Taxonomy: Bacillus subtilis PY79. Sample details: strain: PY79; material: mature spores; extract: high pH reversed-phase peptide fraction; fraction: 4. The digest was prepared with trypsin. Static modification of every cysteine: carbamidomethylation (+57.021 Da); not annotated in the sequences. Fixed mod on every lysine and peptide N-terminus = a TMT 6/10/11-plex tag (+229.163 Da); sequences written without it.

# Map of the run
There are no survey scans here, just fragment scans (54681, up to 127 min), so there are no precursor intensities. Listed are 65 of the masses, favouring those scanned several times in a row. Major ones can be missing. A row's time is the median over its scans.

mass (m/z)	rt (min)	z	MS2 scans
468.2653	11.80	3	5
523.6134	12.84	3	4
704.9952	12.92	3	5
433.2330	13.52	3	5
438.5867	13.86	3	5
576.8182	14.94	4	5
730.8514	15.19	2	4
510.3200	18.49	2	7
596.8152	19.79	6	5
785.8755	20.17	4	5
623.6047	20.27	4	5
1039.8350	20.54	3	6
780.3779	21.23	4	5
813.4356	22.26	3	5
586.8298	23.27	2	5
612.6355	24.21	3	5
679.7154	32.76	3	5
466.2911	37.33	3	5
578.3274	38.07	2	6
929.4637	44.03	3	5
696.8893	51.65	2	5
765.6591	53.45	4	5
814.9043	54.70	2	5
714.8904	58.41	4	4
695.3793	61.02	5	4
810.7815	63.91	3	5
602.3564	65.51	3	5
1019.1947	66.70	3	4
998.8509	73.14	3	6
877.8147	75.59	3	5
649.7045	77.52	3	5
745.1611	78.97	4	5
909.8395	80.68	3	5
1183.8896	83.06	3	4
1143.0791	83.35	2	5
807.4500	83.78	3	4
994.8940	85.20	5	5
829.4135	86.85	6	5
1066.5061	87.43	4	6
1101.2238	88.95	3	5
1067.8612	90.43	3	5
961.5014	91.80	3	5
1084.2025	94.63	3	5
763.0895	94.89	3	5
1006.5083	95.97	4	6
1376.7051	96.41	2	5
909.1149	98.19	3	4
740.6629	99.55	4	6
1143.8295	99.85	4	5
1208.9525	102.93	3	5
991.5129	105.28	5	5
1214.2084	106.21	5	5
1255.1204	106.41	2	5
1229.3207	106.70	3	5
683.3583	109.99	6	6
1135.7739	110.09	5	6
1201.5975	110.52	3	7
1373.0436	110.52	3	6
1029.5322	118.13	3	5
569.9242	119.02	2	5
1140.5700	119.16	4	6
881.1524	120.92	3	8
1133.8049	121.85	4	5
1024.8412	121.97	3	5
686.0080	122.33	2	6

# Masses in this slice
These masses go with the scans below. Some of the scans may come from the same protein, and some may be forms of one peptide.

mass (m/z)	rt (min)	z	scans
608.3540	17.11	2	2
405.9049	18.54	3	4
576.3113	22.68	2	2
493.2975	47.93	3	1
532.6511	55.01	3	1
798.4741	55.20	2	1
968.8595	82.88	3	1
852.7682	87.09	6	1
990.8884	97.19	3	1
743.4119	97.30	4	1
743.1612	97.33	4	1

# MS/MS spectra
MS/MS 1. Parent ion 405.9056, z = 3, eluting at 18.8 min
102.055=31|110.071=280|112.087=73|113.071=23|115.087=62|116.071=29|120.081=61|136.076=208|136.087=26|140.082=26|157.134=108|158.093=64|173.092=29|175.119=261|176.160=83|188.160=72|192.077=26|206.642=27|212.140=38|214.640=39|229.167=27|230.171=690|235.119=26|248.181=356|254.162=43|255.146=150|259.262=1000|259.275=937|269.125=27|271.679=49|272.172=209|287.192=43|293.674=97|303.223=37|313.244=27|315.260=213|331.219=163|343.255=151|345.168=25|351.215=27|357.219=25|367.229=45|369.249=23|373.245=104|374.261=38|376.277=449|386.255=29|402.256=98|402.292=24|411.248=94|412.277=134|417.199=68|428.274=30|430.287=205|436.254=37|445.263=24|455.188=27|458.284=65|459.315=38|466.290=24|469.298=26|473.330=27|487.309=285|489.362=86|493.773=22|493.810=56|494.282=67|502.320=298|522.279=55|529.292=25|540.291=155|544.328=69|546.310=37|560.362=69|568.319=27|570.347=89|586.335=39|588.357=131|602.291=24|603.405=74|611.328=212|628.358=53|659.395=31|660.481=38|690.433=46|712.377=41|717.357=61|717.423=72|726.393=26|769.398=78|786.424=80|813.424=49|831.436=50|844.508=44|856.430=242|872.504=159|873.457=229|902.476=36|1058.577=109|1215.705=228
Putative peptide: LSGTAERPR, very high
Matched peaks:
imm. E	102.055
imm. R-NH3	112.087
y1-NH3	158.093
y1	175.119
y3²⁺	214.640
intact tag	230.171
y2-H2O	254.162
y2-NH3	255.146
y2	272.172
a1	315.260
b1	343.255
a2	402.292
y3-NH3	411.248
b2-H2O	412.277
y3	428.274
b2	430.287
a3	459.315
b3-H2O	469.298
b3	487.309
y4-NH3	540.291
a4	560.362
b4-H2O	570.347
b4	588.357
y5-NH3	611.328
y5	628.358
b5	659.395
y6-NH3	712.377
y7-NH3	769.398
y7	786.424
y8-NH3	856.430
y8	873.457
p	1215.705

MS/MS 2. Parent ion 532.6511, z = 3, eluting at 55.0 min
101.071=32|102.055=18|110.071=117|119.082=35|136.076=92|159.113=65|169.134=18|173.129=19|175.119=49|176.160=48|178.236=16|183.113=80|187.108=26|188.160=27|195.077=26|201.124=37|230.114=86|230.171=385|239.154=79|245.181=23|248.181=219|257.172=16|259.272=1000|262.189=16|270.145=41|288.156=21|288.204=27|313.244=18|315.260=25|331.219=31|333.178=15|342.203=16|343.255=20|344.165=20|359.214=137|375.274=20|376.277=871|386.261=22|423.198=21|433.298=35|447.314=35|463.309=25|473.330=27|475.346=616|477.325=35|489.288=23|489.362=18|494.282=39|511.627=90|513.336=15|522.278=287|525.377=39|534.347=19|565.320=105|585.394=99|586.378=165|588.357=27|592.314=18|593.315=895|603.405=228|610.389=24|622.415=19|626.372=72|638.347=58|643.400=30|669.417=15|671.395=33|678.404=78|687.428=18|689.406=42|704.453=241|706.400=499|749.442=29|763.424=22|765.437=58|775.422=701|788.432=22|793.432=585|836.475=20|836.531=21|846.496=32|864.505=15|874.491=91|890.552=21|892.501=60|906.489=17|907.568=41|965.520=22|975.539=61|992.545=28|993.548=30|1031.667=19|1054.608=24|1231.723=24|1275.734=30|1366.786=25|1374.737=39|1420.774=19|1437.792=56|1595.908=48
Putative peptide: EYAISVTQVK, very high
Matched peaks:
imm. Q	101.071
imm. E	102.055
imm. Y	136.076
int(SV-CO)	159.113
int(IS-CO)	173.129
int(IS-H2O)	183.113
int(SV)	187.108
int(IS)	201.124
int(TQ)	230.114
intact tag	230.171
int(SVT-H2O)	270.145
int(SVT)	288.156
a1	331.219
b1	359.214
y1	376.277
y2	475.346
a2	494.282
b2	522.278
a3	565.320
y3-H2O	585.394
y3-NH3	586.378
b3	593.315
y3	603.405
a4	678.404
y4-NH3	687.428
y4	704.453
b4	706.400
a5	765.437
b5-H2O	775.422
b5	793.432
a6	864.505
b6-H2O	874.491
y6	890.552
b6	892.501
b7-H2O	975.539
b7	993.548

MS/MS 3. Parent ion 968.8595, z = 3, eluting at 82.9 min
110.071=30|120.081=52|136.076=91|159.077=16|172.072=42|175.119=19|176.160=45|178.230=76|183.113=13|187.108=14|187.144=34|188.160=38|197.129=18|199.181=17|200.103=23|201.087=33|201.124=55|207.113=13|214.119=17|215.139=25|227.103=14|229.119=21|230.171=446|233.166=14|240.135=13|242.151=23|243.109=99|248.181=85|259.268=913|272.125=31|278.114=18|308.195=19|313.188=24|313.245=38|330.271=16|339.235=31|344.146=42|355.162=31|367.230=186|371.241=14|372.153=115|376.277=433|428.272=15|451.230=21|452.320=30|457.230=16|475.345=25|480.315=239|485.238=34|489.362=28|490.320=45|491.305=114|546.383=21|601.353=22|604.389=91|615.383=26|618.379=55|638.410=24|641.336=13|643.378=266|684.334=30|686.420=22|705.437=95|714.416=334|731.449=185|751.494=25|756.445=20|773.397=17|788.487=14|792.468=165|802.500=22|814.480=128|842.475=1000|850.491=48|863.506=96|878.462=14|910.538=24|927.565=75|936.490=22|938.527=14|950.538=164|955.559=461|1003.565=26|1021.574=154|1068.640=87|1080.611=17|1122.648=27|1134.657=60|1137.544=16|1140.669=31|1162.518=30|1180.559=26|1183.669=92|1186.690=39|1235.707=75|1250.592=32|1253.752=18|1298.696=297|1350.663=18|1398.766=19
Putative peptide: HIYAQIIDDVN(+0.98)GVTLASASTLDK with an M+1 precursor, high
Matched peaks:
imm. H	110.071
imm. Y	136.076
int(AS)	159.077
int(VT-H2O)	183.113
int(TL-CO)	187.144
int(TL-H2O)	197.129
int(AQ)	200.103
int(VT)	201.124
int(TL)	215.139
int(ID)	229.119
intact tag	230.171
int(QI)	242.151
int(VN(+0.98)G)	272.125
b3-H2O²⁺	313.188
a1	339.235
int(IDD)	344.146
b1	367.230
y1	376.277
a2	452.320
int(IIDD)	457.230
b2	480.315
y2	491.305
y3	604.389
a3	615.383
b9-NH3²⁺	641.336
b3	643.378
a4	686.420
y4	705.437
b4	714.416
y5	792.468
a5	814.480
b5	842.475
y6	863.506
a6	927.565
b6-NH3	938.527
y7	950.538
b6	955.559
y8-H2O	1003.565
y8	1021.574
b7	1068.640
y9	1134.657
b8	1183.669
y10	1235.707
b9	1298.696

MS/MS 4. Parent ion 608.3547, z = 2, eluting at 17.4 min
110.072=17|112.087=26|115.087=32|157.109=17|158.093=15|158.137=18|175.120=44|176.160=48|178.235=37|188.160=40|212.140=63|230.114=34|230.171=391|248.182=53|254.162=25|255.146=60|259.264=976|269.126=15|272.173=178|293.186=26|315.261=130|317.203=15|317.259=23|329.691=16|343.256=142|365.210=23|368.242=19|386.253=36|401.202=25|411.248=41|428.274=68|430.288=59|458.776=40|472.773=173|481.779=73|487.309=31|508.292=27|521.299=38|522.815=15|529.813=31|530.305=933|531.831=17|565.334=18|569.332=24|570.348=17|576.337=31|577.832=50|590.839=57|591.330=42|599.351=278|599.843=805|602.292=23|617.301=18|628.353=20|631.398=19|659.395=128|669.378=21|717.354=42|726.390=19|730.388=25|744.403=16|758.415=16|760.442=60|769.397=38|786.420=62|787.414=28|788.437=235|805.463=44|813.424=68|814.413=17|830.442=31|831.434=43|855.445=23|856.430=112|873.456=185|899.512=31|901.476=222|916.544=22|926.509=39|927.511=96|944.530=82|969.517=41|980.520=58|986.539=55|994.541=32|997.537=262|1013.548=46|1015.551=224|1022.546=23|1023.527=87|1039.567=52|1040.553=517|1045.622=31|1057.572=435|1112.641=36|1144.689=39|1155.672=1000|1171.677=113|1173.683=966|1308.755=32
Same neutral mass as scan 1, at another charge. Shared peaks include that scan's b3, b5, y1, y2, y3, y5, y7 and y8.
Putative peptide: LSGTAERPR, very high
Matched peaks:
imm. R-NH3	112.087
y1-H2O	157.109
y1-NH3	158.093
y1	175.120
int(GTA)	230.114
intact tag	230.171
y2-H2O	254.162
y2-NH3	255.146
y2	272.173
a1	315.261
b1	343.256
y3-NH3	411.248
y3	428.274
b2	430.288
b7²⁺	472.773
b3	487.309
b8²⁺	521.299
b4-H2O	570.348
p-H2O²⁺	599.351
p-NH3²⁺	599.843
y5	628.353
a5	631.398
b5	659.395
a6	760.442
y7-NH3	769.397
y7	786.420
b6	788.437
y8-H2O	855.445
y8-NH3	856.430
y8	873.456
a7	916.544
b7-NH3	927.511
b7	944.530

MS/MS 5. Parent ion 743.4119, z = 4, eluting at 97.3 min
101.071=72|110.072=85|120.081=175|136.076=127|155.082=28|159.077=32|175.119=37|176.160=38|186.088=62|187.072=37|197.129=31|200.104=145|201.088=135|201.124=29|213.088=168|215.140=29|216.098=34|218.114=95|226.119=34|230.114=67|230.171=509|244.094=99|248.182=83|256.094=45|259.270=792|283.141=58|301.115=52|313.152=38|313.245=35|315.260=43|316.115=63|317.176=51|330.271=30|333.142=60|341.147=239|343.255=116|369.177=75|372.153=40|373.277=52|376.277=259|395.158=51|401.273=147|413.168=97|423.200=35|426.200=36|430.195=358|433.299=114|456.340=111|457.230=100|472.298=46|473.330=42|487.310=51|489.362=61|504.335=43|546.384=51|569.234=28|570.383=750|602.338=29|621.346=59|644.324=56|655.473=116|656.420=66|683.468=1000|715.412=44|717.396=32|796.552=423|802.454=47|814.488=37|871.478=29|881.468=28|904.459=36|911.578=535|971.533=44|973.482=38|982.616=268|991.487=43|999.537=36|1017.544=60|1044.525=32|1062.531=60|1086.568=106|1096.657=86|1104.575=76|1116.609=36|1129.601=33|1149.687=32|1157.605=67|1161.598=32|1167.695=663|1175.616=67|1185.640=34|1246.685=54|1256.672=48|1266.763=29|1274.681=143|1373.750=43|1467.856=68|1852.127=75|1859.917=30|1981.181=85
Putative peptide: LLNIIDANAVLDKESSQSAVPDQA with an M+1 precursor, very high
Matched peaks:
imm. Q	101.071
int(SA)	159.077
int(AN)	186.088
int(DA)	187.072
int(VP)	197.129
y2-H2O	200.104
y2-NH3	201.088
int(PD)	213.088
int(SQ)	216.098
y2	218.114
intact tag	230.171
int(DQ)	244.094
int(DAN)	301.115
a1	315.260
y3-NH3	316.115
y3	333.142
int(PDQ)	341.147
b1	343.255
int(DANA)	372.153
y4-NH3	413.168
y4	430.195
b2	456.340
int(KE)	487.310
b3	570.383
int(DKE)	602.338
a4	655.473
b4	683.468
b5	796.552
b6	911.578
b7	982.616
b8	1096.657
b9-H2O	1149.687
b9	1167.695
b10	1266.763
b13	1852.127
b14	1981.181

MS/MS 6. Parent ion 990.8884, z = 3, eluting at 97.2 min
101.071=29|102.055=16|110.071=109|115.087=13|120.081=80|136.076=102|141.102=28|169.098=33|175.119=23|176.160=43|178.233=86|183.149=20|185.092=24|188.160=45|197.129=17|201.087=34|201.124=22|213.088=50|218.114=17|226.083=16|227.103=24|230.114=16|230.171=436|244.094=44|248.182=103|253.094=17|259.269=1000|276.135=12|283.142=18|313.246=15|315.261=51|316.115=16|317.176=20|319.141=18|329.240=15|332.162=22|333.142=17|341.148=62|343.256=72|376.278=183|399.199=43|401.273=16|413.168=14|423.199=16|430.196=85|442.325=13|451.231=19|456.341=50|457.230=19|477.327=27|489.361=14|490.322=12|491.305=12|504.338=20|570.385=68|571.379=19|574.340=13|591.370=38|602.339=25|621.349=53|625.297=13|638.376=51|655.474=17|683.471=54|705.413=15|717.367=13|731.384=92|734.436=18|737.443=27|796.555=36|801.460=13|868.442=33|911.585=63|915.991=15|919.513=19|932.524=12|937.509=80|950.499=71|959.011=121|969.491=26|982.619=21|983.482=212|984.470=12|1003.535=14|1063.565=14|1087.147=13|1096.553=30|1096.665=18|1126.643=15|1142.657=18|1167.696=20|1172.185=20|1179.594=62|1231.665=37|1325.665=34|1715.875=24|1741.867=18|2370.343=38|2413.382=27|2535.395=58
Putative peptide: LLNIIDANAVLDKESSQSAVPDQA with an M+1 precursor, high
Matched peaks:
imm. Q	101.071
imm. E	102.055
y2-NH3	201.087
y2	218.114
intact tag	230.171
a1	315.261
y3-NH3	316.115
y3	333.142
b1	343.256
y4-NH3	413.168
y4	430.196
b2	456.341
b3	570.385
a4	655.474
b4	683.471
b5	796.555
b6	911.585
b7	982.619
b8	1096.665
b9	1167.696
b18	2370.343

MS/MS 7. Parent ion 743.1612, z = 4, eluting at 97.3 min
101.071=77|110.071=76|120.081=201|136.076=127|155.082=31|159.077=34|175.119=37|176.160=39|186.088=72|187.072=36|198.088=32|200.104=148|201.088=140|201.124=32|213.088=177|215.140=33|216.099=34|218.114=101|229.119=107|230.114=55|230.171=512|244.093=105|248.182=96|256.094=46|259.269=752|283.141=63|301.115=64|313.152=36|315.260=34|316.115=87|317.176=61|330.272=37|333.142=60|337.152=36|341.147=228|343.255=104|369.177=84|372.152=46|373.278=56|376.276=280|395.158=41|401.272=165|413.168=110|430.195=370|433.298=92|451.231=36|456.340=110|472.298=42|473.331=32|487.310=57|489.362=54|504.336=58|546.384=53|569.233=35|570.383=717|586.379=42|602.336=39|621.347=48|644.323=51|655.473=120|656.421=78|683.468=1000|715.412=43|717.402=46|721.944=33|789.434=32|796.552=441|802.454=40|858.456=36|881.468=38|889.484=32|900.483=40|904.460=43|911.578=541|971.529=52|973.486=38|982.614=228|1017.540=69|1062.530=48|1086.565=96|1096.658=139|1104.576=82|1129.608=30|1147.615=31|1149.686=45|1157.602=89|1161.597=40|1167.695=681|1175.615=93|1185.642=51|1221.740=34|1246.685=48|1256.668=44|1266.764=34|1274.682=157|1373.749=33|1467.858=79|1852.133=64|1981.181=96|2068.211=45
Putative peptide: LLNIIDANAVLDKESSQSAVPDQA, very high
Matched peaks:
imm. Q	101.071
int(SA)	159.077
int(AN)	186.088
int(DA)	187.072
int(SQ-H2O)	198.088
y2-H2O	200.104
y2-NH3	201.088
int(ID-CO)	201.124
int(PD)	213.088
int(SQ)	216.099
y2	218.114
int(ID)	229.119
intact tag	230.171
int(DQ)	244.093
int(DAN)	301.115
a1	315.260
y3-NH3	316.115
y3	333.142
int(PDQ)	341.147
b1	343.255
int(DANA)	372.152
y4-NH3	413.168
y4	430.195
b2	456.340
int(KE)	487.310
b3	570.383
int(LDK)	586.379
int(DKE)	602.336
a4	655.473
b4	683.468
b5	796.552
b6	911.578
b7	982.614
b8	1096.658
b9-H2O	1149.686
b9	1167.695
b10	1266.764
b13	1852.133
b14	1981.181
b15	2068.211

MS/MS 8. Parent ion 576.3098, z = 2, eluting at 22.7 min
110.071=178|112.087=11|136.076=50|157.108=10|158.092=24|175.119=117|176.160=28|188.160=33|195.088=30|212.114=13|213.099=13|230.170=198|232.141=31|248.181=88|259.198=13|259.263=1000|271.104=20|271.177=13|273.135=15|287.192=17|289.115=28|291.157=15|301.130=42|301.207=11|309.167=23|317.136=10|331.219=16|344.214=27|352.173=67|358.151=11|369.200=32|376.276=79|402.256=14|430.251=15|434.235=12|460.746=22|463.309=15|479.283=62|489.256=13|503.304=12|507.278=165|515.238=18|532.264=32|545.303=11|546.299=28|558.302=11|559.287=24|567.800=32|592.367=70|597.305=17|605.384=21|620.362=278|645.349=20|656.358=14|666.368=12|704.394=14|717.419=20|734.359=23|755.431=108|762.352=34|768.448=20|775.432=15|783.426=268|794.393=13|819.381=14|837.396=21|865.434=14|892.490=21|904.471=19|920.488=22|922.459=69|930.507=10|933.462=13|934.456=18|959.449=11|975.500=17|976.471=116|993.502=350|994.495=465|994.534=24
Putative peptide: GGYLYHGR, very high
Matched peaks:
imm. H	110.071
imm. R-NH3	112.087
imm. Y	136.076
y1-H2O	157.108
y1-NH3	158.092
y1	175.119
intact tag	230.170
y2	232.141
a1	259.198
b1	287.192
b2	344.214
y3-NH3	352.173
int(YHG)	358.151
y3	369.200
b6²⁺	460.746
a3	479.283
b7²⁺	489.256
b3	507.278
y4-NH3	515.238
y4	532.264
p-NH3²⁺	567.800
a4	592.367
b4	620.362
y5	645.349
a5	755.431
b5	783.426
y7	865.434
a6	892.490
b6	920.488

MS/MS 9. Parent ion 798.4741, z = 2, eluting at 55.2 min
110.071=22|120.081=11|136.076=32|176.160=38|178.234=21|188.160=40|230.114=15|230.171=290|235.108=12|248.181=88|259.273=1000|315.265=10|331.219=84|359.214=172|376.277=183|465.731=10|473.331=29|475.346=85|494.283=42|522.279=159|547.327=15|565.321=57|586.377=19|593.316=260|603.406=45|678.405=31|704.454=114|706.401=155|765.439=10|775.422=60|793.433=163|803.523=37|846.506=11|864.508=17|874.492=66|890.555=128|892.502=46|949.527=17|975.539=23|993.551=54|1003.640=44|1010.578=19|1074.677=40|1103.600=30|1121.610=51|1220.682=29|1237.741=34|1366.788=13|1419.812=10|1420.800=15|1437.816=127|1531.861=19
Same neutral mass as scan 2, in a different charge state and at about the same time. Shared peaks include scan 2's b5, b6, b7, y1, y2, y3, y4 and y6.
Putative peptide: EYAISVTQVK, very high
Matched peaks:
imm. Y	136.076
int(TQ)	230.114
intact tag	230.171
int(YA)	235.108
a1	331.219
b1	359.214
y1	376.277
y2	475.346
a2	494.283
b2	522.279
a3	565.321
y3-NH3	586.377
b3	593.316
y3	603.406
a4	678.405
y4	704.454
b4	706.401
a5	765.439
b5-H2O	775.422
b5	793.433
y5	803.523
a6	864.508
b6-H2O	874.492
y6	890.555
b6	892.502
b7-H2O	975.539
b7	993.551
y7	1003.640
y8	1074.677
b8-H2O	1103.600
b8	1121.610
b9	1220.682
y9	1237.741

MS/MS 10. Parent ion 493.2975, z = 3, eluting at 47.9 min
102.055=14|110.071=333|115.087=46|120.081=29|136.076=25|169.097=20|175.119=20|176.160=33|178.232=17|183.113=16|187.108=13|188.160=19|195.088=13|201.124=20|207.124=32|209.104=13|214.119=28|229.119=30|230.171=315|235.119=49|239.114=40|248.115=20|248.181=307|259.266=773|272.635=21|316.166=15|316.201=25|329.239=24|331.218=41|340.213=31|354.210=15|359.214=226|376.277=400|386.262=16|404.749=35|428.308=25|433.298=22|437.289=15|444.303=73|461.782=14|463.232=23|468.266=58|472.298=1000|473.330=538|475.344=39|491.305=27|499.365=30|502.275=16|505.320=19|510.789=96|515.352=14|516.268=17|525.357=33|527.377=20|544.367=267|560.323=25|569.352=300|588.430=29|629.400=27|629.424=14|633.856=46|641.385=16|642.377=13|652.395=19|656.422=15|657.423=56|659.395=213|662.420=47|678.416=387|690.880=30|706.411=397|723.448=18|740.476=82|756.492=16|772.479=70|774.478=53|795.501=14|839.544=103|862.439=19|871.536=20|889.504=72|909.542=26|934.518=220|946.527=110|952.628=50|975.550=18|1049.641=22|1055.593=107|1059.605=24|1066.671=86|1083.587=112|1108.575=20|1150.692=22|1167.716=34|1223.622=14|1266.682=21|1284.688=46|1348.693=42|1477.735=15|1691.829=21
Putative peptide: ELPHIN(+0.98)APK, very high
Matched peaks:
imm. E	102.055
imm. H	110.071
int(AP)	169.097
int(IN(+0.98)-CO)	201.124
int(PH-CO)	207.124
int(IN(+0.98))	229.119
intact tag	230.171
int(PH)	235.119
a1	331.218
b1	359.214
y1	376.277
a2	444.303
int(PHIN(+0.98))	463.232
b2	472.298
y2	473.330
y3	544.367
b3	569.352
y4-H2O	641.385
y4	659.395
a4	678.416
b4	706.411
y5	772.479
y6	909.542
b6	934.518

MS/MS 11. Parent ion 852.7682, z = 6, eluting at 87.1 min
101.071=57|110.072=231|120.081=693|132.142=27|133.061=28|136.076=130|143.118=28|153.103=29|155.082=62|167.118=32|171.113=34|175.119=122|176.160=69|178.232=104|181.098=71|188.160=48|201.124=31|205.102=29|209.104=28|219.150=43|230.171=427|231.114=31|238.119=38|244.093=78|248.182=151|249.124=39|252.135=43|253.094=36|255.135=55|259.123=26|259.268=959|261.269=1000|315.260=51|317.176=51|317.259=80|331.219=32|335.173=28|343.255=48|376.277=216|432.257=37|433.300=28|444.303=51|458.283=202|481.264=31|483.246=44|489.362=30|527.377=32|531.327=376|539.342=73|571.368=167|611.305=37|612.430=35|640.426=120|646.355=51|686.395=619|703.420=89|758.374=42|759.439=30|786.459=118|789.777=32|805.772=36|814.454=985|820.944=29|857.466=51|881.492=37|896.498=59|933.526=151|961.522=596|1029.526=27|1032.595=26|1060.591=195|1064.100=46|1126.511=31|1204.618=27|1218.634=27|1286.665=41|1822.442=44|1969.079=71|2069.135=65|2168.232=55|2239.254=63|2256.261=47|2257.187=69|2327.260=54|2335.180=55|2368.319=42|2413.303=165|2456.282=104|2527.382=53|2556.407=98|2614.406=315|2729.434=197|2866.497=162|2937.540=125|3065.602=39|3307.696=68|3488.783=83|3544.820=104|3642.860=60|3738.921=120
Putative peptide: LDLDQFVFTPPGPM(+15.99)GWQAHDSISAEKEEEEKHLDVGSIR, high
Matched peaks:
imm. Q	101.071
imm. H	110.072
imm. F	120.081
int(PG)	155.082
y1	175.119
int(SI)	201.124
int(AH)	209.104
intact tag	230.171
int(FT-H2O)	231.114
int(DQ)	244.093
int(FT)	249.124
int(PPG)	252.135
int(HD)	253.094
a1	315.260
b1	343.255
y4	432.257
b2	458.283
y5	531.327
b3	571.368
y6	646.355
b4	686.395
y7	759.439
a5	786.459
b5	814.454
y12²⁺	820.944
y8	896.498
a6	933.526
b6	961.522
a7	1032.595
b7	1060.591
y14²⁺	1064.100
y16	2327.260
y18	2527.382
y19	2614.406
y20	2729.434
y21	2866.497
y22	2937.540
y23	3065.602
y27-CH4SO	3488.783
y29-CH4SO	3642.860

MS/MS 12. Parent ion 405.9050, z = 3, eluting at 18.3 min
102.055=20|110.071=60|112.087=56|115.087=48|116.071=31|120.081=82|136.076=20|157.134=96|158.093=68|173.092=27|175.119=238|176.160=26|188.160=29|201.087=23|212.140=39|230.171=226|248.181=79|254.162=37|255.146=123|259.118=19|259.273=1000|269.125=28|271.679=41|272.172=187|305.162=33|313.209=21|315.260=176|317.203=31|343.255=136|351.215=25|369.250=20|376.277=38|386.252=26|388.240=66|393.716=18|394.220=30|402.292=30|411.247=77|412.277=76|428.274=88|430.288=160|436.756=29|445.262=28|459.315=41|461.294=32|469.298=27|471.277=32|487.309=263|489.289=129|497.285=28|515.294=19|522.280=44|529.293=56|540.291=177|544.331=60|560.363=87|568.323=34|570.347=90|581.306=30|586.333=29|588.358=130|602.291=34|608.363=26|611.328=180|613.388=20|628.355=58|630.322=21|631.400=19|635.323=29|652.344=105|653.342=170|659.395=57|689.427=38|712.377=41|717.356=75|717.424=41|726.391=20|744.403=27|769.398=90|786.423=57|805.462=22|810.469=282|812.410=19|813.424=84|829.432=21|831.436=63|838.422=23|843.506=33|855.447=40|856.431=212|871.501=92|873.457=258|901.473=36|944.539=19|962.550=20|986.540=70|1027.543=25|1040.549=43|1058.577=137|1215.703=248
The same neutral mass as scan 4, at another charge. Recurring here: scan 4's b5, b7, y1, y2, y3, y5, y7 and y8.
Putative peptide: LSGTAERPR, very high
Matched peaks:
imm. E	102.055
imm. R-NH3	112.087
y1-NH3	158.093
y1	175.119
intact tag	230.171
y2-H2O	254.162
y2-NH3	255.146
y2	272.172
a1	315.260
b1	343.255
y7²⁺	393.716
a2	402.292
y3-NH3	411.247
b2-H2O	412.277
y3	428.274
b2	430.288
a3	459.315
b3-H2O	469.298
b3	487.309
y4-NH3	540.291
a4	560.363
b4-H2O	570.347
b4	588.358
y5-NH3	611.328
y5	628.355
a5	631.400
b5	659.395
y6-NH3	712.377
y7-NH3	769.398
y7	786.423
y8-H2O	855.447
y8-NH3	856.431
y8	873.457
b7	944.539
p	1215.703

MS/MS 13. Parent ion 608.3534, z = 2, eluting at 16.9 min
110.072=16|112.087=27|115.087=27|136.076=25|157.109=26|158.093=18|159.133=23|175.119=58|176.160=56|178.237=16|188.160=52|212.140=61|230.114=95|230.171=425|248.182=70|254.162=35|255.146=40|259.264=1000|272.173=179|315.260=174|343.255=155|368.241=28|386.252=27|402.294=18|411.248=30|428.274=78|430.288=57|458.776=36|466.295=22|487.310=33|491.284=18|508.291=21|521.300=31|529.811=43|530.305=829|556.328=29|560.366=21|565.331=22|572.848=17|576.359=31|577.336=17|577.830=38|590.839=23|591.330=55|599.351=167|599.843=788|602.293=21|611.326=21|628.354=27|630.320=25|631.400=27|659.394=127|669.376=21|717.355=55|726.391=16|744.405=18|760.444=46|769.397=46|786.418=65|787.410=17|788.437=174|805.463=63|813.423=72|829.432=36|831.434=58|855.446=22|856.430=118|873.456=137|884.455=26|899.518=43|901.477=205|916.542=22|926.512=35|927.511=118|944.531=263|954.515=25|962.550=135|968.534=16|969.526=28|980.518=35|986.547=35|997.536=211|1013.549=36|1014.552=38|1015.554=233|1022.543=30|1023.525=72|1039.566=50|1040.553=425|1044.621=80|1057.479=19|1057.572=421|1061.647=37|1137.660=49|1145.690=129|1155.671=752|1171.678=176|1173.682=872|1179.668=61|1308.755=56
The same neutral mass as scan 12, at another charge. Recurring here: scan 12's b5, b7, y1, y2, y3, y5, y7 and y8.
Putative peptide: LSGTAERPR, very high
Matched peaks:
imm. R-NH3	112.087
y1-H2O	157.109
y1-NH3	158.093
y1	175.119
int(GTA)	230.114
intact tag	230.171
y2-H2O	254.162
y2-NH3	255.146
y2	272.173
a1	315.260
b1	343.255
a2	402.294
y3-NH3	411.248
y3	428.274
b2	430.288
b3	487.310
b8²⁺	521.300
p-H2O²⁺	599.351
p-NH3²⁺	599.843
y5-NH3	611.326
y5	628.354
a5	631.400
b5	659.394
a6	760.444
y7-NH3	769.397
y7	786.418
b6	788.437
y8-H2O	855.446
y8-NH3	856.430
y8	873.456
a7	916.542
b7-NH3	927.511
b7	944.531

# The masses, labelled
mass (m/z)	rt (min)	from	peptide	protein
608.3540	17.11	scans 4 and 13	LSGTAERPR	rplR
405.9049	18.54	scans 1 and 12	LSGTAERPR	rplR
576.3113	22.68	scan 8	GGYLYHGR	rplR
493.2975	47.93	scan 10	ELPHIN(+0.98)APK	ytxO
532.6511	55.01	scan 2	EYAISVTQVK	cheW
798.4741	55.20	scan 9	EYAISVTQVK	cheW
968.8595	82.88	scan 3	HIYAQIIDDVN(+0.98)GVTLASASTLDK with an M+1 precursor	rplR
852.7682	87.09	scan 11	LDLDQFVFTPPGPM(+15.99)GWQAHDSISAEKEEEEKHLDVGSIR	ytxO
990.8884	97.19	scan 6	LLNIIDANAVLDKESSQSAVPDQA with an M+1 precursor	cheW
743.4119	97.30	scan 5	LLNIIDANAVLDKESSQSAVPDQA with an M+1 precursor	cheW
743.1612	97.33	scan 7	LLNIIDANAVLDKESSQSAVPDQA	cheW

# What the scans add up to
- Scans 1, 3, 4, 8, 12 and 13: 3 peptides of Large ribosomal subunit protein uL18 (rplR, P46899). These scans cover residues 22-30, 39-61 and 98-105 of its 120 residues.
- Scans 2, 5, 6, 7 and 9: 2 peptides of Chemotaxis protein CheW (cheW, P39802). These scans cover residues 20-29 and 133-156 of its 156 residues.
- Scans 10 and 11: 2 peptides of Uncharacterized protein YtxO (ytxO, P46916). These scans cover residues 13-60 of its 143 residues.